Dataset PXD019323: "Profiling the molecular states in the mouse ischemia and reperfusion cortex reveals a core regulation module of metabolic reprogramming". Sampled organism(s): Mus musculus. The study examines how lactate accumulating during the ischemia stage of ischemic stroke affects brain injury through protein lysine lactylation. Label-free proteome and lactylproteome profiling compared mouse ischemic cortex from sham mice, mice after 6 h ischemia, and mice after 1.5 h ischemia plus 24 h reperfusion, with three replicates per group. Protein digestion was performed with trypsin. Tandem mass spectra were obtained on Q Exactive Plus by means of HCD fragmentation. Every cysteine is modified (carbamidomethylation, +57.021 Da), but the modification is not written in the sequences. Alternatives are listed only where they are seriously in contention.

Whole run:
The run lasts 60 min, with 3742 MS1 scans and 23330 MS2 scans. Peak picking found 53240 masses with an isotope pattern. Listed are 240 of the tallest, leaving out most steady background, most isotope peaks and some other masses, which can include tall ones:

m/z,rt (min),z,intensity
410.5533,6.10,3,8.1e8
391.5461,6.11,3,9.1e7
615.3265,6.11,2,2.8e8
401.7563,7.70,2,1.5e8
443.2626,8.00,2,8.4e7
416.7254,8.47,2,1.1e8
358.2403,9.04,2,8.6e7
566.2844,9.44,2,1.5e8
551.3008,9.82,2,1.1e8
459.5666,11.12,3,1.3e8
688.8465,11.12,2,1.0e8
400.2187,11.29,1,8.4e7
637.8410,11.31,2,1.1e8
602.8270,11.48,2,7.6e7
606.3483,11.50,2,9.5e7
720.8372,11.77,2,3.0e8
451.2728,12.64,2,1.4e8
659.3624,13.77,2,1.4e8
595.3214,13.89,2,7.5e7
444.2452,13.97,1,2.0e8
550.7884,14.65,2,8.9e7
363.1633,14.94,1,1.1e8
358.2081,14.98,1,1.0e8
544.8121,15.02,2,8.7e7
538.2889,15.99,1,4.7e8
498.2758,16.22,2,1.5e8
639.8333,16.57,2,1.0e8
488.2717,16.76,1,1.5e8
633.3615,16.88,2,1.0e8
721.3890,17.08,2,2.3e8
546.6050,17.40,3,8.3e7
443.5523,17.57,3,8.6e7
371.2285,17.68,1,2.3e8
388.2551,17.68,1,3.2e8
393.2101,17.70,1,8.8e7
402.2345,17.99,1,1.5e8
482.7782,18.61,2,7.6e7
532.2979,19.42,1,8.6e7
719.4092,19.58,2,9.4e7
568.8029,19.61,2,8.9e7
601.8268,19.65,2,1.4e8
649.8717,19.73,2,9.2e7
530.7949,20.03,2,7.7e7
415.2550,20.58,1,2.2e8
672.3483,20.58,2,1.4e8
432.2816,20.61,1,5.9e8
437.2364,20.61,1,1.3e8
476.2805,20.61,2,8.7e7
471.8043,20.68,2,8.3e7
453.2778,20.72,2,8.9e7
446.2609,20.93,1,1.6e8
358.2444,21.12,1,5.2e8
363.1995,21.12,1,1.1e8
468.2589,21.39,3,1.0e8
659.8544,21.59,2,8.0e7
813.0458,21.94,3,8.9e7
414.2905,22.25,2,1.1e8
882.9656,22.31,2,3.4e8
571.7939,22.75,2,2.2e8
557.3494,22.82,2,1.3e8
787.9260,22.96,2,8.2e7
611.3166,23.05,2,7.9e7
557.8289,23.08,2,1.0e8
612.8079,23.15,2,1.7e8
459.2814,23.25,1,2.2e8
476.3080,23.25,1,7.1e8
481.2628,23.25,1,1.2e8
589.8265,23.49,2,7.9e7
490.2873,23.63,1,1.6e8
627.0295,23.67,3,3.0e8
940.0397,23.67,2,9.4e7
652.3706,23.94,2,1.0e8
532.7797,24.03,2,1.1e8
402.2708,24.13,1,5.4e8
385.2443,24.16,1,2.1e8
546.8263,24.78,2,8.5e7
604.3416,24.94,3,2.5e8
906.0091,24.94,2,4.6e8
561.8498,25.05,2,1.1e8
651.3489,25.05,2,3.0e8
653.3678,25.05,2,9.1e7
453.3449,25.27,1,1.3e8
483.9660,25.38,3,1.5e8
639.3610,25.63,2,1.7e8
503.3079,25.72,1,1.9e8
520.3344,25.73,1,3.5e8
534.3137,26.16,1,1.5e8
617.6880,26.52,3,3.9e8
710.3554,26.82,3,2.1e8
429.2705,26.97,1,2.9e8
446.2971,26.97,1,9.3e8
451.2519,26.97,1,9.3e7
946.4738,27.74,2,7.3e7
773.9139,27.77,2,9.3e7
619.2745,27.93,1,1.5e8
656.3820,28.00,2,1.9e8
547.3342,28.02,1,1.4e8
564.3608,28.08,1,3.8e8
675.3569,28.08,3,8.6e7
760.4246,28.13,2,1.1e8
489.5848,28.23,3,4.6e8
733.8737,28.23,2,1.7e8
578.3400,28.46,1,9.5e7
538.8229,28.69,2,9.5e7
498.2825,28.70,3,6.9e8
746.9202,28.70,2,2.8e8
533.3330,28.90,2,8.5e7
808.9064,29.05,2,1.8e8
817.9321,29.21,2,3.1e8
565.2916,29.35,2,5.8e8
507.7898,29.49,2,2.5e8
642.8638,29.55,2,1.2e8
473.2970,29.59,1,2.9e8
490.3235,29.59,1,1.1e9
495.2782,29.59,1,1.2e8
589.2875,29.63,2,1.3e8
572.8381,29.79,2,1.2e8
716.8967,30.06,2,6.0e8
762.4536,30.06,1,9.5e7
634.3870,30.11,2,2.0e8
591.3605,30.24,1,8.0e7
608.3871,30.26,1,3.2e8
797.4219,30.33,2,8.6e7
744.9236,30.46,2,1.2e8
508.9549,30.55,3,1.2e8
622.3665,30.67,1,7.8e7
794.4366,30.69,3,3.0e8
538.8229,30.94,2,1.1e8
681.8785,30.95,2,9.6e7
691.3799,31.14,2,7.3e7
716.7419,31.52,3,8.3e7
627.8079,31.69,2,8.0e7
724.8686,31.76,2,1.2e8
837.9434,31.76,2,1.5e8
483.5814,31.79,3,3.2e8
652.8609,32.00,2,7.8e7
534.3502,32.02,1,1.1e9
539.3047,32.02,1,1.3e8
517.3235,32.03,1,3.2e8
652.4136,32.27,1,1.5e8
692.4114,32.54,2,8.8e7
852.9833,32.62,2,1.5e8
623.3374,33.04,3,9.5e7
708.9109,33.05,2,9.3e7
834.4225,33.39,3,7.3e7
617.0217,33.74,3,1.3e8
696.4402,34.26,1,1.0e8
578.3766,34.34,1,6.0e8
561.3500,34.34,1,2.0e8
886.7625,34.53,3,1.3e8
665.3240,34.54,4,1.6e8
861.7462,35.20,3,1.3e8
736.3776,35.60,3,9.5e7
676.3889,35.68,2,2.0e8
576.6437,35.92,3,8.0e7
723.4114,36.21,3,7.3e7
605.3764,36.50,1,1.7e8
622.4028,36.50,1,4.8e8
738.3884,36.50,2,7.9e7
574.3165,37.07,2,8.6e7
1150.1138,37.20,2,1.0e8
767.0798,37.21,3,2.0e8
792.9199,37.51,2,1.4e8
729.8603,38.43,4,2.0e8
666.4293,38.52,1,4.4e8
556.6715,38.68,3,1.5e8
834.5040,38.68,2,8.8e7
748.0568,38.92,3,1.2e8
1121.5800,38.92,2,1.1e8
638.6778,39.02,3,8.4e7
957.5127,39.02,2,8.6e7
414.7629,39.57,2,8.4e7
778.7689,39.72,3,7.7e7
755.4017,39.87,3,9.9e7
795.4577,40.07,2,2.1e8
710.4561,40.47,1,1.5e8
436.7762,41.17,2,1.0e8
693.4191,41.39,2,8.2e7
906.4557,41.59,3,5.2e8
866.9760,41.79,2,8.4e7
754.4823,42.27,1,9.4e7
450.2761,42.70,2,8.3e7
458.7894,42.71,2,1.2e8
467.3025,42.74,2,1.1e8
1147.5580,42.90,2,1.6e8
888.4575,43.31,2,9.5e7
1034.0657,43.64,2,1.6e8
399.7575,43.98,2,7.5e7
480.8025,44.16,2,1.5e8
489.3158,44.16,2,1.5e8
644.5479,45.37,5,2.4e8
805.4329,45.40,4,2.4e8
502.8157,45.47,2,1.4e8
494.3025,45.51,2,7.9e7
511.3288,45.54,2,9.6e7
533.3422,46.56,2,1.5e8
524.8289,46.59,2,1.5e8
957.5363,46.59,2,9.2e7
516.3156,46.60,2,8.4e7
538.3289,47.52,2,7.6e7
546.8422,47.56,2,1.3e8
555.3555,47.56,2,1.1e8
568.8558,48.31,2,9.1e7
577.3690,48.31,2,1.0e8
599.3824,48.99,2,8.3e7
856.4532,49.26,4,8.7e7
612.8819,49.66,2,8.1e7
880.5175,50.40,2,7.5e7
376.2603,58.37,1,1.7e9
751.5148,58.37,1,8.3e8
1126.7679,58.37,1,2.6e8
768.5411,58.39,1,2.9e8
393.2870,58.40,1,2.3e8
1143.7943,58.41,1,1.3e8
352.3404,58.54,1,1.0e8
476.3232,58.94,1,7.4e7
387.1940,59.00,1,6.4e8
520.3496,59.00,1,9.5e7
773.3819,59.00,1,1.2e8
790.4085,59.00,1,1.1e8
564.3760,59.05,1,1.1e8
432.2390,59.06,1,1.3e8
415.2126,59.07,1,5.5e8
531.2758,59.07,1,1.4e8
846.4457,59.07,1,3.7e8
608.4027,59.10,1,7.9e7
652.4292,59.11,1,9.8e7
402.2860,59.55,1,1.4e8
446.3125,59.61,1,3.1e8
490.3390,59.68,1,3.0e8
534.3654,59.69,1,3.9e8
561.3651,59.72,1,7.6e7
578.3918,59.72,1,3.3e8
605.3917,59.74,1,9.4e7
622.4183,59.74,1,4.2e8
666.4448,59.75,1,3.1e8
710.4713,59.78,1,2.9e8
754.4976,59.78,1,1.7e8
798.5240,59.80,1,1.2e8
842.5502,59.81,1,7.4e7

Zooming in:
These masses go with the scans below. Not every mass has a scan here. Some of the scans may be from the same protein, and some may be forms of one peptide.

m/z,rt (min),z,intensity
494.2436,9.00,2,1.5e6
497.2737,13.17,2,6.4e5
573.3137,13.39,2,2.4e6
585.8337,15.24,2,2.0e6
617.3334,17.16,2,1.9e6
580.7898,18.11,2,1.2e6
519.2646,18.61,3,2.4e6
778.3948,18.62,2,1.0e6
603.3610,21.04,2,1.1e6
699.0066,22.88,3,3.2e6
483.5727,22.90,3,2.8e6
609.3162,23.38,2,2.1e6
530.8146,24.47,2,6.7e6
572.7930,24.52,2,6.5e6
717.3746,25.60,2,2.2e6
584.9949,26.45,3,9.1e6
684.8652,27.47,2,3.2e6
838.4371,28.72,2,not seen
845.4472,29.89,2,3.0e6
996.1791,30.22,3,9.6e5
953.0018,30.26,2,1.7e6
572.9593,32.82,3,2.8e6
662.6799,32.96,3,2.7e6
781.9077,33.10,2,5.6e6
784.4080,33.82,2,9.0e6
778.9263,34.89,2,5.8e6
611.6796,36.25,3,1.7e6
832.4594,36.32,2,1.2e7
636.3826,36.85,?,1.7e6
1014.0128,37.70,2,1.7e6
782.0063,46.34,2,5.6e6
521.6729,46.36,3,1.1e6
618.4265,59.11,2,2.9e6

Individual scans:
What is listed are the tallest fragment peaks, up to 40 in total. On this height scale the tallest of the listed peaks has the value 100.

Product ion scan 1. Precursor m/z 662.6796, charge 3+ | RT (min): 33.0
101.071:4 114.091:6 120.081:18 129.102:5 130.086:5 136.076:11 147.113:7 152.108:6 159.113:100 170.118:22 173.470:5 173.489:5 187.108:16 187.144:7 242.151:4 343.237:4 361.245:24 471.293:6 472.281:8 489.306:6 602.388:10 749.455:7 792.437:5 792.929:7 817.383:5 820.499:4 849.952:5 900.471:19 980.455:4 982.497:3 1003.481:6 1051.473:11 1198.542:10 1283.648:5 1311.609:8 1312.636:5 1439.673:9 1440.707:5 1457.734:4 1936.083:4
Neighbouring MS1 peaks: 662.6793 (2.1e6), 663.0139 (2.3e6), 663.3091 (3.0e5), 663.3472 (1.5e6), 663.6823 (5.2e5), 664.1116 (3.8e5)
Call: SVTDSIRDEYAFLQK(+86.04)K
Match probability: 90%
Protein: Dynamin-1-like protein (Dnm1l, Q8K1M6)
Marked peaks:
mz,ion
101.071,imm Q
120.081,imm F
129.102,y1-H2O
130.086,y1-NH3
136.076,imm Y
147.113,y1
159.113,a2
187.108,b2
242.151,internal-LQ
343.237,y2-H2O
361.245,y2
471.293,y3-H2O
472.281,y3-NH3
489.306,y3
602.388,y4
749.455,y5
792.437,y12++
820.499,y6
849.952,y13++
900.471,y14++
1003.481,b9

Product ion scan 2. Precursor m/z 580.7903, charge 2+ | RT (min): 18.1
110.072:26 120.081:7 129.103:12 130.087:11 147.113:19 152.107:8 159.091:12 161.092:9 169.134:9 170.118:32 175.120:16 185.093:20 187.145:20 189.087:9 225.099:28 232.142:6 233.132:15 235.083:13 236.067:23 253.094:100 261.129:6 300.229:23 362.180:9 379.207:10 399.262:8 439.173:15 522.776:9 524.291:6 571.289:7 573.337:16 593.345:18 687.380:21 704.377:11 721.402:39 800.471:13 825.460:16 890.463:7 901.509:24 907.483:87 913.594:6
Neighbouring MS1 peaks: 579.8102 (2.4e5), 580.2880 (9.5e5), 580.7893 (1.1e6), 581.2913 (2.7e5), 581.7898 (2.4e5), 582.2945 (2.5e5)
Call: TSM(+15.99)SK(+86.04)MFVK
Match probability: 90%
Protein: Sarcoplasmic/endoplasmic reticulum calcium ATPase 2 (Atp2a2, O55143)
Marked peaks:
mz,ion
120.081,imm F
129.103,y1-H2O
130.087,y1-NH3
147.113,y1
161.092,a2
189.087,b2
524.291,y4
721.402,y5-NH3
825.460,y6

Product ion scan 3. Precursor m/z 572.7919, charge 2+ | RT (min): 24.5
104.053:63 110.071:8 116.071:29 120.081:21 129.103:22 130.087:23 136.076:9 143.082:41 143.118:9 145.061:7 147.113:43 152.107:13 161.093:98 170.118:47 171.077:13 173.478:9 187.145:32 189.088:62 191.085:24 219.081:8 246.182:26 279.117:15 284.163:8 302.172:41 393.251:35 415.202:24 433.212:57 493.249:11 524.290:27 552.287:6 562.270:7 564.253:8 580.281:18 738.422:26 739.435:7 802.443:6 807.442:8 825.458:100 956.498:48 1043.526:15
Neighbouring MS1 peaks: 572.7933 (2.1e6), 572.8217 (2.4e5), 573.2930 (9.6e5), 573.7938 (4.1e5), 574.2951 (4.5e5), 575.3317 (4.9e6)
Against scan 2, this peptide measures about 16.00 Da lighter. Recurring here: that scan's b2, y1, y4 and y6.
Call: TSMSK(+86.04)MFVK
Match probability: 90%
Protein: Sarcoplasmic/endoplasmic reticulum calcium ATPase 2 (Atp2a2, O55143)
Marked peaks:
mz,ion
104.053,imm M
120.081,imm F
129.103,y1-H2O
130.087,y1-NH3
147.113,y1
161.093,a2
171.077,b2-H2O
189.088,b2
191.085,internal-SM-CO
219.081,internal-SM
246.182,y2
279.117,internal-MF
284.163,internal-SK(+86.04)-H2O
302.172,internal-SK(+86.04)
393.251,y3
415.202,internal-MSK(+86.04)-H2O
433.212,internal-MSK(+86.04)
493.249,internal-K(+86.04)MF
524.290,y4
564.253,internal-MSK(+86.04)M
580.281,internal-SK(+86.04)MF
738.422,y5
807.442,y6-H2O
825.458,y6
956.498,y7
1043.526,y8

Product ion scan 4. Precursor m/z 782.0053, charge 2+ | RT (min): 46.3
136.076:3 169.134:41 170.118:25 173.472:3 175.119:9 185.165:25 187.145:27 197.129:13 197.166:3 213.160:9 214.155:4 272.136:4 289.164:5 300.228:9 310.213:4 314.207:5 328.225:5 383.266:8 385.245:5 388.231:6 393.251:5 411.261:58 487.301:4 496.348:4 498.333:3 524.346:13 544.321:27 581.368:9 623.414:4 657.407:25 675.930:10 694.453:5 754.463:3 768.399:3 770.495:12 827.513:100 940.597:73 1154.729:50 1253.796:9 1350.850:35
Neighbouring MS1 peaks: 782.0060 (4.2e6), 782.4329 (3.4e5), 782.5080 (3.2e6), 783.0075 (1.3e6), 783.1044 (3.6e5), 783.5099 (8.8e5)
Call: VIPVK(+86.04)LGIIGVVNR
Match probability: 90%
Protein: Dynamin-1-like protein (Dnm1l, Q8K1M6)
Marked peaks:
mz,ion
169.134,internal-PV-CO
175.119,y1
185.165,a2
197.129,internal-PV
213.160,b2
272.136,y2-NH3
289.164,y2
300.228,internal-K(+86.04)L-CO
310.213,b3
314.207,internal-VK(+86.04)
328.225,internal-K(+86.04)L
383.266,internal-IIGV
385.245,internal-K(+86.04)LG
388.231,y3
411.261,internal-PVK(+86.04)
487.301,y4
498.333,internal-K(+86.04)LGI
524.346,internal-IPVK(+86.04)
544.321,y5
581.368,internal-PVK(+86.04)LG
623.414,b5
657.407,y6
675.930,y12++
694.453,internal-PVK(+86.04)LGI
770.495,y7
827.513,y8
940.597,y9
1154.729,y10
1253.796,y11
1350.850,y12

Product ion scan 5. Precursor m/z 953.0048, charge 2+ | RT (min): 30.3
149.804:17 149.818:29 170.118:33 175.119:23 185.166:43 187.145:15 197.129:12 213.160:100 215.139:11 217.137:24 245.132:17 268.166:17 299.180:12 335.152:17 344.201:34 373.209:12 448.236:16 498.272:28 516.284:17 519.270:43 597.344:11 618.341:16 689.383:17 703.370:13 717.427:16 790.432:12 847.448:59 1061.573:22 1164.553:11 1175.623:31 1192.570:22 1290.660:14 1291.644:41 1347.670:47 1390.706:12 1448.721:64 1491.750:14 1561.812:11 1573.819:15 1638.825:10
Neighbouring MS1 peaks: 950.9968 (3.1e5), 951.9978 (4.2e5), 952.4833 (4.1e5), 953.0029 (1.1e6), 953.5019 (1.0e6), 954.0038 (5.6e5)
Call: VIMITGDNK(+86.04)GTAVAICR
Match probability: 90%
Protein: Sarcoplasmic/endoplasmic reticulum calcium ATPase 2 (Atp2a2, O55143)
Marked peaks:
mz,ion
175.119,y1
185.166,a2
187.145,internal-IT-CO
197.129,internal-IT-H2O
213.160,b2
215.139,internal-IT
217.137,internal-IM-CO
245.132,internal-IM
335.152,y2
344.201,b3
373.209,internal-K(+86.04)GT
448.236,y3
519.270,y4
597.344,b6-H2O
618.341,y5
689.383,y6
790.432,y7
847.448,y8
1061.573,y9
1175.623,y10
1290.660,y11
1347.670,y12
1448.721,y13
1561.812,y14

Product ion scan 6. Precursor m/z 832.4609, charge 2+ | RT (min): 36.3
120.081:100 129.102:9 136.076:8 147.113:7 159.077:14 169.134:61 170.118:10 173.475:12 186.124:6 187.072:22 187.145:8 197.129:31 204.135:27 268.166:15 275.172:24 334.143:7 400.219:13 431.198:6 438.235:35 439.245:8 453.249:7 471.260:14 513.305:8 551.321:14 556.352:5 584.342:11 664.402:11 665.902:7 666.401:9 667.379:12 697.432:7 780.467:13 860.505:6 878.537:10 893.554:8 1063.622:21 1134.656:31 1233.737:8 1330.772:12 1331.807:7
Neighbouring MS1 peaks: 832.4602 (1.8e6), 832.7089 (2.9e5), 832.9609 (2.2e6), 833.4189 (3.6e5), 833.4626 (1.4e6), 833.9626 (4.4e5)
Call: DAFPVAGQK(+86.04)LIYAGK
Match probability: 90%
Protein: UV excision repair protein RAD23 homolog B (Rad23b, P54728) (or a close relative)
Marked peaks:
mz,ion
120.081,imm F
129.102,y1-H2O
136.076,imm Y
147.113,y1
159.077,a2
169.134,internal-PV-CO
186.124,y2-H2O
187.072,b2
197.129,internal-PV
204.135,y2
268.166,internal-PVA
275.172,y3
334.143,b3
400.219,internal-GQK(+86.04)
431.198,b4
438.235,y4
453.249,internal-PVAGQ
471.260,internal-AGQK(+86.04)
513.305,internal-GQK(+86.04)L
551.321,y5
664.402,y6
665.902,y12++
666.401,y12++ isotope
667.379,internal-PVAGQK(+86.04)
878.537,y7
1063.622,y9
1134.656,y10
1233.737,y11
1330.772,y12

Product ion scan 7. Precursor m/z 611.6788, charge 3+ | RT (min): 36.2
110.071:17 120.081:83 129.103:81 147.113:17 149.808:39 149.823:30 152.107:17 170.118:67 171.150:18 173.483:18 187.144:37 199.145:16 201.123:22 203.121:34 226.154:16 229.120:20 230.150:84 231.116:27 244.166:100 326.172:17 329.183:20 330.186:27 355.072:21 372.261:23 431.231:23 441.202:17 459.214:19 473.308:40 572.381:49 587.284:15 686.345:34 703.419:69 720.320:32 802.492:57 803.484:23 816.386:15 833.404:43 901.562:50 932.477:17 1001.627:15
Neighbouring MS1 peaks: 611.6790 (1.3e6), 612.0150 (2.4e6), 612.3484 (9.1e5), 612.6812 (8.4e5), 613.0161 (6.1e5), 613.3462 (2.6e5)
Call: not identified

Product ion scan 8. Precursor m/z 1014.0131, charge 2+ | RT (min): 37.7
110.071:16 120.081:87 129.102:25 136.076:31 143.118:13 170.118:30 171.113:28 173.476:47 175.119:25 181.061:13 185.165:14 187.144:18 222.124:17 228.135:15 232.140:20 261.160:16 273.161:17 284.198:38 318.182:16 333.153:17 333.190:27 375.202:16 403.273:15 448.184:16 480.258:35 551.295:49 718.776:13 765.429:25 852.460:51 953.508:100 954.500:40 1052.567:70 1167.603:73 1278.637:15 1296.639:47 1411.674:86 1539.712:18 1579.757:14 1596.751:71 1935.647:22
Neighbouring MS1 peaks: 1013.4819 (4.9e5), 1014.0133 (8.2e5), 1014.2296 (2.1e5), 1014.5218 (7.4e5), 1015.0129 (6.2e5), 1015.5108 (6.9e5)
Call: IGIFGQDEDVTSK(+86.04)AFTGR
Match probability: 90%
Protein: Sarcoplasmic/endoplasmic reticulum calcium ATPase 2 (Atp2a2, O55143)
Marked peaks:
mz,ion
120.081,imm F
143.118,a2
171.113,b2
175.119,y1
232.140,y2
261.160,internal-IF
284.198,b3
318.182,internal-GIF
333.190,y3
375.202,internal-GIFG
448.184,internal-FGQD
480.258,y4
551.295,y5
765.429,y6
852.460,y7
953.508,y8
1052.567,y9
1167.603,y10
1278.637,y11-H2O
1296.639,y11
1411.674,y12
1596.751,y14

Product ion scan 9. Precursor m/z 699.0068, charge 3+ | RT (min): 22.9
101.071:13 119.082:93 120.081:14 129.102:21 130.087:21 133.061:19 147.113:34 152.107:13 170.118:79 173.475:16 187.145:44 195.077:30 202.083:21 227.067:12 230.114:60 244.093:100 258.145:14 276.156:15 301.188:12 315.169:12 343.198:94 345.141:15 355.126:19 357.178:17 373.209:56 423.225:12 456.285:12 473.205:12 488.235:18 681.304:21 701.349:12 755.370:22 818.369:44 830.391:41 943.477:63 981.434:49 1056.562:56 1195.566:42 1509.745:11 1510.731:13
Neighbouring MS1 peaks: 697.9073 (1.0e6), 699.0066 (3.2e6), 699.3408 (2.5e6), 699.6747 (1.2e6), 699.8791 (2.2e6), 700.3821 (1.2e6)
Call: TQDQISNIK(+86.04)YHEEFEK
Match probability: 90%
Protein: LIM and SH3 domain protein 1 (Lasp1, Q61792)
Marked peaks:
mz,ion
101.071,imm Q
120.081,imm F
129.102,y1-H2O
130.087,y1-NH3
147.113,y1
230.114,b2
258.145,y2-H2O
276.156,y2
315.169,internal-ISN
345.141,b3
357.178,internal-DQI
423.225,y3
473.205,b4
681.304,y5
755.370,y11++
818.369,y6
981.434,y7
1195.566,y8

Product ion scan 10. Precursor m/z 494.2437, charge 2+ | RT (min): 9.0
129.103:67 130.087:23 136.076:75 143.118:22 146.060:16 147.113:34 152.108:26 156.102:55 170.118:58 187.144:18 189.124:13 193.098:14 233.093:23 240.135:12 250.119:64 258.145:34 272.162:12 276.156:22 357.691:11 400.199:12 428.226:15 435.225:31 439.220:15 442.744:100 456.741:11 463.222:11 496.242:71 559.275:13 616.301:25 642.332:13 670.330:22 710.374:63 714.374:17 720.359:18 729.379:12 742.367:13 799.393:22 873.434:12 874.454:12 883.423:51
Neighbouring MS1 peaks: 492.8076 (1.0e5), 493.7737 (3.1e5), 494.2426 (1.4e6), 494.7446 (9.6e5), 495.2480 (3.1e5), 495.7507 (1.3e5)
Call: NYK(+86.04)GYEK
Match probability: 90%
Protein: LIM and SH3 domain protein 1 (Lasp1, Q61792) (or a close relative)
Marked peaks:
mz,ion
129.103,y1-H2O
130.087,y1-NH3
136.076,imm Y
147.113,y1
250.119,a2
258.145,y2-H2O
276.156,y2
435.225,internal-YK(+86.04)G
439.220,y3
496.242,y4
710.374,y5
873.434,y6

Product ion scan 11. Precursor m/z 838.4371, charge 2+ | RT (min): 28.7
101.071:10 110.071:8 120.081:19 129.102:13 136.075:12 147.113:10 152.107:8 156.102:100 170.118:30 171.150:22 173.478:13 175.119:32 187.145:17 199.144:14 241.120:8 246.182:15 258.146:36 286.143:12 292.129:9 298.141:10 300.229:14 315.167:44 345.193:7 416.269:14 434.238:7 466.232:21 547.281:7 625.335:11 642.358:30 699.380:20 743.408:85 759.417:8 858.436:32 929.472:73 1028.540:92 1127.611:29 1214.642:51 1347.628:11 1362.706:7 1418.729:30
Call: GK(+72.02)GFSVVADTPELQR
Match probability: 90%
Protein: LIM and SH3 domain protein 1 (Lasp1, Q61792)
Marked peaks:
mz,ion
101.071,imm Q
120.081,imm F
171.150,internal-VV-CO
175.119,y1
199.144,internal-VV
241.120,b2-NH3
258.146,b2
286.143,internal-VAD
292.129,internal-GFS
298.141,b3-NH3
315.167,b3
625.335,y5-NH3
642.358,y5
743.408,y6
858.436,y7
929.472,y8
1028.540,y9
1127.611,y10
1214.642,y11
1418.729,y13

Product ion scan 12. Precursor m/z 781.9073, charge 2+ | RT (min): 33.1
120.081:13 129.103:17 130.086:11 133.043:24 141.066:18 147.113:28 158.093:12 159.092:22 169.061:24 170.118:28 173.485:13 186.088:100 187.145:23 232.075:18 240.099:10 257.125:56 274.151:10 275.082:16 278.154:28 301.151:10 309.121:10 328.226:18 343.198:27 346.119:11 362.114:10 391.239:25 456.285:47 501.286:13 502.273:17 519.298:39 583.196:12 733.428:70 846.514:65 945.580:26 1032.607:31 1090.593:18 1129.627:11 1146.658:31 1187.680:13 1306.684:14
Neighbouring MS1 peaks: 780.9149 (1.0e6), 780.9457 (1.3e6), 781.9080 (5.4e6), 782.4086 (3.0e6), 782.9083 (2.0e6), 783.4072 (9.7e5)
Call: ANACNSVIK(+86.04)QLMK
Match probability: 90%
Protein: Sarcoplasmic/endoplasmic reticulum calcium ATPase 2 (Atp2a2, O55143)
Marked peaks:
mz,ion
129.103,y1-H2O
130.086,y1-NH3
133.043,imm C(cam)
147.113,y1
158.093,a2
169.061,b2-NH3
186.088,b2
232.075,internal-AC
240.099,b3-NH3
257.125,b3
275.082,internal-CN
278.154,y2
301.151,internal-NSV
328.226,internal-IK(+86.04)
343.198,internal-K(+86.04)Q
346.119,internal-NAC
362.114,internal-CNS
391.239,y3
456.285,internal-IK(+86.04)Q
501.286,y4-H2O
502.273,y4-NH3
519.298,y4
733.428,y5
846.514,y6
945.580,y7
1032.607,y8
1129.627,y9-NH3
1146.658,y9
1306.684,y10

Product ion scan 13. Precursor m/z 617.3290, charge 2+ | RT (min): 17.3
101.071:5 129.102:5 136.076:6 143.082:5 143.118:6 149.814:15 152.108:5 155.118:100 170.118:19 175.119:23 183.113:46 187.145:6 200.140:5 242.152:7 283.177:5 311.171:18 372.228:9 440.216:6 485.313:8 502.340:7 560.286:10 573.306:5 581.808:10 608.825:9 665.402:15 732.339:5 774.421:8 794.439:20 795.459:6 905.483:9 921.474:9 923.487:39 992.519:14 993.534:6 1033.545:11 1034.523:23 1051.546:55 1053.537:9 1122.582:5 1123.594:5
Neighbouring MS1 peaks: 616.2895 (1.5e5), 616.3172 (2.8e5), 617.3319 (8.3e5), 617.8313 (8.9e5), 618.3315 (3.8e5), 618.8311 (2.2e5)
Call: AAVAFK(+86.04)AEGQR
Match probability: 85%
Protein: Tetratricopeptide repeat protein 9B (Ttc9b, Q9D6E4)
Marked peaks:
mz,ion
101.071,imm Q
143.082,b2
175.119,y1
242.152,b3
560.286,y5
573.306,y10-NH3++
581.808,y10++
608.825,prec-NH3++
774.421,y6
921.474,y7
992.519,y8

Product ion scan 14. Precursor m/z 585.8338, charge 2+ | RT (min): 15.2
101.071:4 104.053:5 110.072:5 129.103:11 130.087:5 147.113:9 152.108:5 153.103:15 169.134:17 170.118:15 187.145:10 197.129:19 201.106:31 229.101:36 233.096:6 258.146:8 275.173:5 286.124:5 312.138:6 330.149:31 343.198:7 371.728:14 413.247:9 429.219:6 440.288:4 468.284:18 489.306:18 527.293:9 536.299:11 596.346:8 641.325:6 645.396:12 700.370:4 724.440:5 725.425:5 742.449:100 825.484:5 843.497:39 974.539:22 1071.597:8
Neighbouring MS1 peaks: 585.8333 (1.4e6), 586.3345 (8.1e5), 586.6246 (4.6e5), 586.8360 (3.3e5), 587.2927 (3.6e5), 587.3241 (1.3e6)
Call: VPMTPGVK(+86.04)QK
Match probability: 90%
Protein: Sarcoplasmic/endoplasmic reticulum calcium ATPase 2 (Atp2a2, O55143)
Marked peaks:
mz,ion
101.071,imm Q
104.053,imm M
129.103,y1-H2O
130.087,y1-NH3
147.113,y1
169.134,a2
197.129,b2
201.106,internal-PM-CO
229.101,internal-PM
233.096,internal-MT
258.146,y2-NH3
275.173,y2
312.138,internal-PMT-H2O
330.149,internal-PMT
343.198,internal-K(+86.04)Q
371.728,y6++
413.247,y7-H2O++
429.219,b4
468.284,internal-PGVK(+86.04)
489.306,y3
527.293,y9-H2O++
536.299,y9++
596.346,internal-PGVK(+86.04)Q
645.396,y5
725.425,y6-NH3
742.449,y6
825.484,y7-H2O
843.497,y7
974.539,y8
1071.597,y9

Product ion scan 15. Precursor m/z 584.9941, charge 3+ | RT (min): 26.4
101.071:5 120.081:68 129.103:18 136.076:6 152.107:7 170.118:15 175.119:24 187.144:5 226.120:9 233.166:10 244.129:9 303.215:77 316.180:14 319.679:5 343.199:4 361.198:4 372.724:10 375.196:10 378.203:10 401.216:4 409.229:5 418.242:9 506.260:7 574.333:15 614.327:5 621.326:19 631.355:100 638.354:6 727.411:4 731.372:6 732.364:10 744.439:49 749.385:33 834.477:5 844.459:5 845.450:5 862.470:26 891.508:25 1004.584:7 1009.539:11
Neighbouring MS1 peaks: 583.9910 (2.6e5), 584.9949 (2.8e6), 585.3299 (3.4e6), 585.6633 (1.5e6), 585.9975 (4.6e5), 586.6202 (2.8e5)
Call: SLYLNASLFQNLK(+86.04)R
Match probability: 40%
Protein: Toll-like receptor 13 (Tlr13, Q6R5N8), if the peptide is right
Marked peaks:
mz,ion
101.071,imm Q
120.081,imm F
136.076,imm Y
175.119,y1
372.724,y5++
727.411,y5-NH3
731.372,b7-H2O
732.364,b7-NH3
744.439,y5
749.385,b7
834.477,a8
844.459,b8-H2O
845.450,b8-NH3
862.470,b8
891.508,y6
1004.584,y7
1009.539,b9

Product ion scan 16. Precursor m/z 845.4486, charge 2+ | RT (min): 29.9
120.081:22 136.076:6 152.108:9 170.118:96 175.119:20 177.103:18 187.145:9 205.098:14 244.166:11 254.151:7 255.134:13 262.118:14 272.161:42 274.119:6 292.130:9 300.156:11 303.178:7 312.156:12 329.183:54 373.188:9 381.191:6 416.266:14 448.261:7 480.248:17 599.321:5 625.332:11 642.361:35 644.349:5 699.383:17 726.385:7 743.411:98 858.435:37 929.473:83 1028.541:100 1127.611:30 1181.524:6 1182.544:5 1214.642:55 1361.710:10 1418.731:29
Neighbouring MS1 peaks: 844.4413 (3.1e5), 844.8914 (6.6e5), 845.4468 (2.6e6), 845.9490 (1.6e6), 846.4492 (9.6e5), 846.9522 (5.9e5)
Relative to scan 11, the neutral mass is about 14.02 Da heavier. Shared peaks include that scan's y5, y6, y7, y8, y9, y10, y11 and y13. Moved by the same mass: scan 11's b2 to 272.161, b3 to 329.183.
Call: GK(+86.04)GFSVVADTPELQR
Match probability: 90%
Protein: LIM and SH3 domain protein 1 (Lasp1, Q61792)
Marked peaks:
mz,ion
120.081,imm F
175.119,y1
177.103,internal-GF-CO
205.098,internal-GF
244.166,a2
254.151,b2-H2O
255.134,b2-NH3
272.161,b2
274.119,internal-GFS-H2O
292.130,internal-GFS
303.178,y2
312.156,b3-NH3
329.183,b3
416.266,y3
625.332,y5-NH3
642.361,y5
644.349,b6-H2O
726.385,y6-NH3
743.411,y6
858.435,y7
929.473,y8
1028.541,y9
1127.611,y10
1214.642,y11
1361.710,y12
1418.731,y13

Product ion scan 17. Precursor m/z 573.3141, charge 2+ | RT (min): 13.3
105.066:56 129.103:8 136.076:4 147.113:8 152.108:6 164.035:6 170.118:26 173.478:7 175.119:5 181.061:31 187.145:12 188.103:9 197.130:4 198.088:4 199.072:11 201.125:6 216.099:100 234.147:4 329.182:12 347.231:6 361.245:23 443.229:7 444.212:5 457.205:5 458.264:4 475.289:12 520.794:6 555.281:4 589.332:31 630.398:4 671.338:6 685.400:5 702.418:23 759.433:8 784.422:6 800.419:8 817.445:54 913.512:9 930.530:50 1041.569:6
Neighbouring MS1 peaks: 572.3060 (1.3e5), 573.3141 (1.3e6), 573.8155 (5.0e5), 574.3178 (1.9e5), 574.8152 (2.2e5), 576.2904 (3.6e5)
Call: SQLDINNK(+86.04)K
Match probability: 90%
Protein: Dynamin-1-like protein (Dnm1l, Q8K1M6)
Marked peaks:
mz,ion
129.103,y1-H2O
147.113,y1
188.103,a2
198.088,b2-H2O
199.072,b2-NH3
216.099,b2
329.182,b3
361.245,y2
443.229,internal-NNK(+86.04)
444.212,b4
457.205,internal-DINN
458.264,y3-NH3
475.289,y3
520.794,y8-H2O++
589.332,y4
671.338,b6
702.418,y5
800.419,y6-NH3
817.445,y6
930.530,y7
1041.569,y8-NH3

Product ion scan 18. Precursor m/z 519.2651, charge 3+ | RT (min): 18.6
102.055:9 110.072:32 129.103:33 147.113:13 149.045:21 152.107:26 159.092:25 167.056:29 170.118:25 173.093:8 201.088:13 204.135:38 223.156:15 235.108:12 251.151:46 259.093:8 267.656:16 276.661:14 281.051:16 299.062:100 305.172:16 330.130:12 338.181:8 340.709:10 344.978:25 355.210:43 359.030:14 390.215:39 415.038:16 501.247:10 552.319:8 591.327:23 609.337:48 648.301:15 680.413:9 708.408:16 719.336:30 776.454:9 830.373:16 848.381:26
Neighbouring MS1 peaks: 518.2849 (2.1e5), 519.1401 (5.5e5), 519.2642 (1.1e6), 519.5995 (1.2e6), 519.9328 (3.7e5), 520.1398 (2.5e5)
Call: HLSK(+86.04)GVEAEEWGK
Match probability: 90%
Protein: a variant or close relative of Dynamin-1-like protein (Dnm1l, Q8K1M6)
Marked peaks:
mz,ion
102.055,imm E
110.072,imm H
129.103,y1-H2O
147.113,y1
159.092,imm W
173.093,internal-EA-CO
201.088,internal-EA
204.135,y2
223.156,a2
251.151,b2
259.093,internal-EE
267.656,b4-H2O++
276.661,b4++
305.172,b5++
330.130,internal-EAE
338.181,b3
390.215,y3
501.247,y4-H2O
552.319,b4
591.327,b5-H2O
609.337,b5
648.301,y5
680.413,a6
708.408,b6
719.336,y6
830.373,y7-H2O
848.381,y7

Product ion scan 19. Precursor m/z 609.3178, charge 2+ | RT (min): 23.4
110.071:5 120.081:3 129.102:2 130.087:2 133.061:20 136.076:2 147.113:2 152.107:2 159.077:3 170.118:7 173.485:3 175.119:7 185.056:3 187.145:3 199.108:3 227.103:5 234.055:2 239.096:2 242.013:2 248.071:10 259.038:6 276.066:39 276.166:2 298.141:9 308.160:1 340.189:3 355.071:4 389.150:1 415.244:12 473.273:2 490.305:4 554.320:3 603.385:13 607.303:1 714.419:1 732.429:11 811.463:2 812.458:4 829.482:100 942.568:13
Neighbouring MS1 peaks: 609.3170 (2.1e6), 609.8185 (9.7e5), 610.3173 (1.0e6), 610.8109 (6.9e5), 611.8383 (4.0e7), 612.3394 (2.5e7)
Call: DCLPELK(+86.04)TR
Match probability: 90%
Protein: Dynamin-1-like protein (Dnm1l, Q8K1M6)
Marked peaks:
mz,ion
175.119,y1
199.108,internal-PE-CO
227.103,internal-PE
248.071,a2
276.066,b2
276.166,y2
340.189,internal-LPE
389.150,b3
415.244,y6++
473.273,y3-NH3
490.305,y3
554.320,internal-PELK(+86.04)
603.385,y4
714.419,y5-H2O
732.429,y5
811.463,y6-H2O
812.458,y6-NH3
829.482,y6
942.568,y7

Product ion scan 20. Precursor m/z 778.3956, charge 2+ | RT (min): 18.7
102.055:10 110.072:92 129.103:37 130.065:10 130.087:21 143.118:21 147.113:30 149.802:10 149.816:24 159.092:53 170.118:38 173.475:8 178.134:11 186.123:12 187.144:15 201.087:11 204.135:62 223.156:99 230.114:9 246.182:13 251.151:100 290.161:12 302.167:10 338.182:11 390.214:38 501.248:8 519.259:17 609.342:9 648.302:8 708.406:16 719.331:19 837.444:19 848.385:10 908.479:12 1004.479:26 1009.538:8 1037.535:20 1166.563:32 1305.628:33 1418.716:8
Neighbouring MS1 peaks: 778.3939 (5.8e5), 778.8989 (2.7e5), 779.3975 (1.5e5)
The same neutral mass as scan 18, in a different charge state and at about the same time. Recurring here: that scan's b5, b6, y1, y2, y3, y5, y6 and y7.
Call: HLSK(+86.04)GVEAEEWGK
Match probability: 90%
Protein: a variant or close relative of Dynamin-1-like protein (Dnm1l, Q8K1M6)
Marked peaks:
mz,ion
102.055,imm E
110.072,imm H
129.103,y1-H2O
130.087,y1-NH3
147.113,y1
159.092,imm W
186.123,y2-H2O
201.087,internal-EA
204.135,y2
223.156,a2
251.151,b2
338.182,b3
390.214,y3
501.248,y4-H2O
519.259,y4
609.342,b5
648.302,y5
708.406,b6
719.331,y6
837.444,b7
848.385,y7
908.479,b8
1004.479,y9
1009.538,a9
1037.535,b9
1166.563,b10
1305.628,y11
1418.716,y12

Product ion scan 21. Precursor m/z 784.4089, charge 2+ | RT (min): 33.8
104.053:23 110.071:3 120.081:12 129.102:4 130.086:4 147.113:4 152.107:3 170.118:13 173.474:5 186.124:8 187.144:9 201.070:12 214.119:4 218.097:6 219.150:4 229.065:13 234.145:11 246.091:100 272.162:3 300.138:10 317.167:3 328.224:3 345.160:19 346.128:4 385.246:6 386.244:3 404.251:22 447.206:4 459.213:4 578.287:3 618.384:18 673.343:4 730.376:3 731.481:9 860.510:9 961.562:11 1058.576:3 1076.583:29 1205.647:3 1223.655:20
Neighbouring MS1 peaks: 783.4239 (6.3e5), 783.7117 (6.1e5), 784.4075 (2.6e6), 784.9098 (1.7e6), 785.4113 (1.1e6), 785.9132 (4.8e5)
Call: MNVFDTELK(+86.04)GLSK
Match probability: 90%
Protein: Sarcoplasmic/endoplasmic reticulum calcium ATPase 2 (Atp2a2, O55143)
Marked peaks:
mz,ion
104.053,imm M
120.081,imm F
129.102,y1-H2O
130.086,y1-NH3
147.113,y1
186.124,internal-NV-CO
214.119,internal-NV
218.097,a2
229.065,b2-NH3
234.145,y2
246.091,b2
272.162,internal-K(+86.04)G
317.167,a3
328.224,internal-LK(+86.04)
345.160,b3
346.128,internal-DTE
385.246,internal-LK(+86.04)G
386.244,y4-H2O
404.251,y4
459.213,internal-DTEL
618.384,y5
860.510,y7
961.562,y8
1058.576,y9-H2O
1076.583,y9
1205.647,y10-H2O
1223.655,y10

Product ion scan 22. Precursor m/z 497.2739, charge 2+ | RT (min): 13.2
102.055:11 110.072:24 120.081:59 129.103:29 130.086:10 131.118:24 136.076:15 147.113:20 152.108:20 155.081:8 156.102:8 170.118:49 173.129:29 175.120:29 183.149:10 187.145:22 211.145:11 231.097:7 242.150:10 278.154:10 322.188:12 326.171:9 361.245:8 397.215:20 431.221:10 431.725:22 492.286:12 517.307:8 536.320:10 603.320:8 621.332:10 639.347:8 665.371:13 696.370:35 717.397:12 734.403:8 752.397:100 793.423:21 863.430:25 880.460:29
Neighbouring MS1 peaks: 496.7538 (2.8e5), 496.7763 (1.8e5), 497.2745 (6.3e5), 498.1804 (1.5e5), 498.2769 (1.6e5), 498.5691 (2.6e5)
Call: IQSEK(+86.04)FR
Match probability: 90%
Protein: Kinesin-associated protein 3 (Kifap3, P70188)
Marked peaks:
mz,ion
102.055,imm E
120.081,imm F
175.120,y1
242.150,b2
322.188,y2
431.725,y6-H2O++
536.320,y3
752.397,y5
863.430,y6-NH3
880.460,y6

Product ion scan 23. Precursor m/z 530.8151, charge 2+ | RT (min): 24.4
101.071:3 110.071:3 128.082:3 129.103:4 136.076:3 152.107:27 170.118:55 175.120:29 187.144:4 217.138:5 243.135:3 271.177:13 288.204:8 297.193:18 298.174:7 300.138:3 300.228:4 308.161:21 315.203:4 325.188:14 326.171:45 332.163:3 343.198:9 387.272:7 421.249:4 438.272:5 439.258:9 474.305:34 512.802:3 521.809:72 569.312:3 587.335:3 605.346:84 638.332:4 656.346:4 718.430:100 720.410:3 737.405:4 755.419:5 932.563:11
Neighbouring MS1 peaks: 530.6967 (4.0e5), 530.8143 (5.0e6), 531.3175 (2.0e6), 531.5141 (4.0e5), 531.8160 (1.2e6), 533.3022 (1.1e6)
Call: QK(+86.04)IMSVIR
Match probability: 90%
Protein: Sarcoplasmic/endoplasmic reticulum calcium ATPase 2 (Atp2a2, O55143)
Marked peaks:
mz,ion
101.071,a1
175.120,y1
271.177,y2-NH3
288.204,y2
315.203,a2
325.188,b2-H2O
326.171,b2-NH3
332.163,internal-IMS
343.198,b2
387.272,y3
438.272,b3-H2O
439.258,b3-NH3
474.305,y4
521.809,prec-H2O++
569.312,b4-H2O
587.335,y5-H2O
605.346,y5
656.346,b5-H2O
718.430,y6
755.419,b6-H2O
932.563,y7

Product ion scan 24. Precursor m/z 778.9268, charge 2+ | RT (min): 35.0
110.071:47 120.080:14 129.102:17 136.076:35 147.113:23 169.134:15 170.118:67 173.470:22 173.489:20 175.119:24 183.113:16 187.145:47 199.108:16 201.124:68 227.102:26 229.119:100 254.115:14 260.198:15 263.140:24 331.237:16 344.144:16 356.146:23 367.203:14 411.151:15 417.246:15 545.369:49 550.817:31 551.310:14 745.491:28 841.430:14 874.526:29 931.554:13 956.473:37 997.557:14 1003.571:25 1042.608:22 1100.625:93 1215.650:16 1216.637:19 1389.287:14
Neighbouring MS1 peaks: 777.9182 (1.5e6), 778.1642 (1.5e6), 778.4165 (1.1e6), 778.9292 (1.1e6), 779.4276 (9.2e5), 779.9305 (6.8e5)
Call: IDIDPEETVK(+86.04)ALK
Match probability: 90%
Protein: UV excision repair protein RAD23 homolog B (Rad23b, P54728)
Marked peaks:
mz,ion
129.102,y1-H2O
147.113,y1
199.108,internal-PE-CO
201.124,a2
227.102,internal-PE
229.119,b2
260.198,y2
331.237,y3
344.144,internal-DID
356.146,internal-PEE
545.369,y4
550.817,y9++
745.491,y6
874.526,y7
1003.571,y8
1100.625,y9
1215.650,y10

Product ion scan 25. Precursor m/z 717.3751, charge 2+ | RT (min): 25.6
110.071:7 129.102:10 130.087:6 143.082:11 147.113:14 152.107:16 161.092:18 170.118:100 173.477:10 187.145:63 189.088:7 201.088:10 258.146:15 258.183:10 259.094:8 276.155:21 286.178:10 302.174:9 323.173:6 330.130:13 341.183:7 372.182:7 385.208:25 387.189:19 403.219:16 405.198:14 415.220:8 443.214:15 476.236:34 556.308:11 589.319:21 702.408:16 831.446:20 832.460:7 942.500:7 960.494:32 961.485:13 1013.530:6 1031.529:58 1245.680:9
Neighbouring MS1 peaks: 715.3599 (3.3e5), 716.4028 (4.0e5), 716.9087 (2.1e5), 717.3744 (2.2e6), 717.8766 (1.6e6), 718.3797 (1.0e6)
Call: TSK(+86.04)AEELLAEEK
Match probability: 90%
Protein: Dynamin-1-like protein (Dnm1l, Q8K1M6)
Marked peaks:
mz,ion
129.102,y1-H2O
130.087,y1-NH3
147.113,y1
161.092,a2
189.088,b2
201.088,internal-AE
258.146,y2-H2O
258.183,internal-K(+86.04)A-CO
259.094,internal-EE
276.155,y2
286.178,internal-K(+86.04)A
302.174,internal-SK(+86.04)
330.130,internal-AEE
385.208,b3-H2O
387.189,y3-H2O
403.219,b3
405.198,y3
415.220,internal-K(+86.04)AE
443.214,internal-AEEL
476.236,y4
589.319,y5
702.408,y6
831.446,y7
960.494,y8
1013.530,y9-H2O
1031.529,y9

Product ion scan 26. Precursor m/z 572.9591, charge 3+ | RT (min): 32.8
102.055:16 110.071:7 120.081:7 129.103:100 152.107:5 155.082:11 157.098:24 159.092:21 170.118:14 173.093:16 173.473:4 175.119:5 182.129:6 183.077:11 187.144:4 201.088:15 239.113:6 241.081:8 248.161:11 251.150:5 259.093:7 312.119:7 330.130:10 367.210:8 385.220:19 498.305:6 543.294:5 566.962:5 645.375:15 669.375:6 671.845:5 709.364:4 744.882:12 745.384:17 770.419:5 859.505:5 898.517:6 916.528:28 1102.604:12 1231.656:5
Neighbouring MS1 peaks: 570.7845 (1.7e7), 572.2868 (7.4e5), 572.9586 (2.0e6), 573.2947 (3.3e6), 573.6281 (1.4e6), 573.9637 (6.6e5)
Call: GVEAEEWGK(+86.04)FLHTK
Match probability: 90%
Protein: Dynamin-1-like protein (Dnm1l, Q8K1M6)
Marked peaks:
mz,ion
102.055,imm E
110.071,imm H
120.081,imm F
129.103,a2
157.098,b2
159.092,imm W
173.093,internal-EA-CO
183.077,internal-EA-H2O
201.088,internal-EA
239.113,internal-HT
241.081,internal-EE-H2O
248.161,y2
251.150,internal-LH
259.093,internal-EE
312.119,internal-EAE-H2O
330.130,internal-EAE
367.210,y3-H2O
385.220,y3
498.305,y4
543.294,y8-NH3++
566.962,prec-H2O+++
645.375,y5
671.845,y10-H2O++
859.505,y6
898.517,y7-H2O
916.528,y7
1102.604,y8
1231.656,y9

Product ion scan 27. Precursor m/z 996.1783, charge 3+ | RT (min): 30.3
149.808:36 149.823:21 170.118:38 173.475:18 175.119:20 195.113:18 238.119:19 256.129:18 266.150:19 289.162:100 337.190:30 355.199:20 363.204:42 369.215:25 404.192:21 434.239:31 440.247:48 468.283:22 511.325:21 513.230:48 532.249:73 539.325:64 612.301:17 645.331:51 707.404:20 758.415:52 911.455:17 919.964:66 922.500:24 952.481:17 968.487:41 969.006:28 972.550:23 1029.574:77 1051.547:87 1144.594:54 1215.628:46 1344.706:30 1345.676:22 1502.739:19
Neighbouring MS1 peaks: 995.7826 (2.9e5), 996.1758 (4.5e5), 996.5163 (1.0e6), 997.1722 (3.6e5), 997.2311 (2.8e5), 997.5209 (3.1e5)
Call: VPSALAPASQEPPPAASAEADGK(+86.04)LIQDNR
Match probability: 90%
Protein: Dynamin-1-like protein (Dnm1l, Q8K1M6)
Marked peaks:
mz,ion
175.119,y1
195.113,internal-PP
238.119,internal-PSA-H2O
256.129,internal-PSA
266.150,b3-H2O
289.162,y2
337.190,b4-H2O
355.199,b4
363.204,internal-PPPA
369.215,internal-PSAL
404.192,y3
434.239,internal-PPPAA
468.283,b5
511.325,a6
513.230,internal-PASQE
532.249,y4
539.325,b6
645.331,y5
707.404,b8
758.415,y6
911.455,y17-NH3++
919.964,y17++
922.500,b10
968.487,y18++
972.550,y7
1029.574,y8
1051.547,b11
1144.594,y9
1215.628,y10
1502.739,y13

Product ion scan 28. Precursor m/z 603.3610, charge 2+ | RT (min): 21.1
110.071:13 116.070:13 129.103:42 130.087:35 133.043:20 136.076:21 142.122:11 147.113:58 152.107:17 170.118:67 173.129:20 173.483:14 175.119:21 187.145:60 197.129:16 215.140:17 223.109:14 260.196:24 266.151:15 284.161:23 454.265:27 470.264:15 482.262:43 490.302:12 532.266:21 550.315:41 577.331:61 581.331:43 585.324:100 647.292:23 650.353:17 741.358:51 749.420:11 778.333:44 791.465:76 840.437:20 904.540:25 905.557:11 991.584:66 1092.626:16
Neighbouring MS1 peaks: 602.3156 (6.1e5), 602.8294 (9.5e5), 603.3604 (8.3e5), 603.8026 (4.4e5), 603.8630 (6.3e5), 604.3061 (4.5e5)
Call: LTSIK(+86.04)STTLR
Match probability: 90%
Protein: Sarcoplasmic/endoplasmic reticulum calcium ATPase 2 (Atp2a2, O55143)
Marked peaks:
mz,ion
175.119,y1
187.145,a2
197.129,b2-H2O
215.140,b2
284.161,b3-H2O
490.302,y4
577.331,y5
791.465,y6
904.540,y7
991.584,y8
1092.626,y9

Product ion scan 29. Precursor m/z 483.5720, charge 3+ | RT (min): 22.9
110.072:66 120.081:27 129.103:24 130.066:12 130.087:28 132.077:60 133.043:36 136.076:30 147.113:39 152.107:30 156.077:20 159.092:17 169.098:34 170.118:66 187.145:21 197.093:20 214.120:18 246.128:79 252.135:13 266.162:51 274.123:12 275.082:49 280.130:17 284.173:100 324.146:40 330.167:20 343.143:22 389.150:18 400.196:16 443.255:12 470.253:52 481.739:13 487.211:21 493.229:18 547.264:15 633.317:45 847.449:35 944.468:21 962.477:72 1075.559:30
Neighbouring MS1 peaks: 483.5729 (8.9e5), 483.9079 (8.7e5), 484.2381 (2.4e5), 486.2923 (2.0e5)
Call: VNCLDK(+86.04)YWHK
Match probability: 90%
Protein: LIM and SH3 domain protein 1 (Lasp1, Q61792) (or a close relative)
Marked peaks:
mz,ion
110.072,imm H
129.103,y1-H2O
130.087,y1-NH3
133.043,imm C(cam)
136.076,imm Y
147.113,y1
159.092,imm W
197.093,b2-NH3
214.120,b2
246.128,internal-CL-CO
266.162,y2-H2O
274.123,internal-CL
275.082,internal-NC
284.173,y2
324.146,internal-WH
330.167,internal-DK(+86.04)
389.150,internal-CLD
443.255,internal-LDK(+86.04)
470.253,y3
481.739,y6++
487.211,internal-YWH
493.229,internal-DK(+86.04)Y
633.317,y4
847.449,y5
944.468,y6-H2O
962.477,y6
1075.559,y7

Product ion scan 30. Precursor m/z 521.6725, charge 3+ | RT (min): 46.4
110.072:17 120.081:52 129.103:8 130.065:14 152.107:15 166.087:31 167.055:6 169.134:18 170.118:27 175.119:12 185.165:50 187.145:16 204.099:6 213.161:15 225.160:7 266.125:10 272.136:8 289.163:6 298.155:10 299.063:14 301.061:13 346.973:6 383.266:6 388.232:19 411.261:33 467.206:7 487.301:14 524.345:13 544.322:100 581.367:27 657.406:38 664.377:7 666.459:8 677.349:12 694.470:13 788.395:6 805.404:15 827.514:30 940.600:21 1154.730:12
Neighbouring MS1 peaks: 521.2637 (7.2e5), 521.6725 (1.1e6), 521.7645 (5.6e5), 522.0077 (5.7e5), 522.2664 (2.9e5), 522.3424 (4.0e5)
The same neutral mass as scan 4, at another charge and at about the same time. Recurring here: scan 4's y2, y3, y4, y5, y6, y8, y9 and y10.
Call: VIPVK(+86.04)LGIIGVVNR
Match probability: 90%
Protein: Dynamin-1-like protein (Dnm1l, Q8K1M6)
Marked peaks:
mz,ion
175.119,y1
185.165,a2
213.161,b2
272.136,y2-NH3
289.163,y2
383.266,internal-IIGV
388.232,y3
411.261,internal-PVK(+86.04)
487.301,y4
524.345,internal-IPVK(+86.04)
544.322,y5
581.367,internal-PVK(+86.04)LG
657.406,y6
827.514,y8
940.600,y9
1154.730,y10

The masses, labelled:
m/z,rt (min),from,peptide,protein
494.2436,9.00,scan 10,NYK(+86.04)GYEK,Lasp1 (or a close relative)
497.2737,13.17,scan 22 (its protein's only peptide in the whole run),IQSEK(+86.04)FR,Kifap3 (rests on one peptide)
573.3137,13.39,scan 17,SQLDINNK(+86.04)K,Dnm1l
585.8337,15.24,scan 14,VPMTPGVK(+86.04)QK,Atp2a2
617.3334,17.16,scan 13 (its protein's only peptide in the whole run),AAVAFK(+86.04)AEGQR,Ttc9b (rests on one peptide)
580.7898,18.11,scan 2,TSM(+15.99)SK(+86.04)MFVK,Atp2a2
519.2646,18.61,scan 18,HLSK(+86.04)GVEAEEWGK,a variant or close relative of Dnm1l
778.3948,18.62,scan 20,HLSK(+86.04)GVEAEEWGK,a variant or close relative of Dnm1l
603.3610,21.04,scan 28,LTSIK(+86.04)STTLR,Atp2a2
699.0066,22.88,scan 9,TQDQISNIK(+86.04)YHEEFEK,Lasp1
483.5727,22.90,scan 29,VNCLDK(+86.04)YWHK,Lasp1 (or a close relative)
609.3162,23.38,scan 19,DCLPELK(+86.04)TR,Dnm1l
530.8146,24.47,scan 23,QK(+86.04)IMSVIR,Atp2a2
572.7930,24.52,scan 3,TSMSK(+86.04)MFVK,Atp2a2
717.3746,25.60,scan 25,TSK(+86.04)AEELLAEEK,Dnm1l
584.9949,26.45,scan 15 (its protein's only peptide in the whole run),SLYLNASLFQNLK(+86.04)R (only a guess),"Tlr13, if the peptide is right (rests on one peptide)"
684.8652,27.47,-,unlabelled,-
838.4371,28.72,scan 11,GK(+72.02)GFSVVADTPELQR,Lasp1
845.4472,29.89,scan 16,GK(+86.04)GFSVVADTPELQR,Lasp1
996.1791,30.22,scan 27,VPSALAPASQEPPPAASAEADGK(+86.04)LIQDNR,Dnm1l
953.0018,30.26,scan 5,VIMITGDNK(+86.04)GTAVAICR,Atp2a2
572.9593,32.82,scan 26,GVEAEEWGK(+86.04)FLHTK,Dnm1l
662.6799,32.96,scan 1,SVTDSIRDEYAFLQK(+86.04)K,Dnm1l
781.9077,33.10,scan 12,ANACNSVIK(+86.04)QLMK,Atp2a2
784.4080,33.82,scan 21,MNVFDTELK(+86.04)GLSK,Atp2a2
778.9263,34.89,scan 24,IDIDPEETVK(+86.04)ALK,Rad23b
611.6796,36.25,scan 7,unlabelled,-
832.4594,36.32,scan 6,DAFPVAGQK(+86.04)LIYAGK,Rad23b (or a close relative)
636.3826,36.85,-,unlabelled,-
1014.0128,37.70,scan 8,IGIFGQDEDVTSK(+86.04)AFTGR,Atp2a2
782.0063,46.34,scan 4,VIPVK(+86.04)LGIIGVVNR,Dnm1l
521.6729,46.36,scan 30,VIPVK(+86.04)LGIIGVVNR,Dnm1l
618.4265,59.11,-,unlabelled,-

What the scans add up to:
- Scans 1, 4, 17, 18, 19, 20, 25, 26, 27 and 30: 8 peptides of Dynamin-1-like protein (Dnm1l, Q8K1M6) or of its close relatives.
- Scans 2, 3, 5, 8, 12, 14, 21, 23 and 28: 8 peptides of Sarcoplasmic/endoplasmic reticulum calcium ATPase 2 (Atp2a2, O55143). These scans cover residues 165-174, 452-464, 468-480, 506-514, 534-549, 620-636 and 638-655 of its 1044 residues.
- Scans 6 and 24: 2 peptides of UV excision repair protein RAD23 homolog B (Rad23b, P54728). These scans cover residues 15-27 and 37-51 of its 416 residues. 1 of the peptides could also come from a close relative.
- Scans 9, 10, 11, 16 and 29: 4 peptides of LIM and SH3 domain protein 1 (Lasp1, Q61792). These scans cover residues 18-27, 43-49, 95-109 and 113-128 of its 263 residues. 2 of the peptides could also come from a close relative.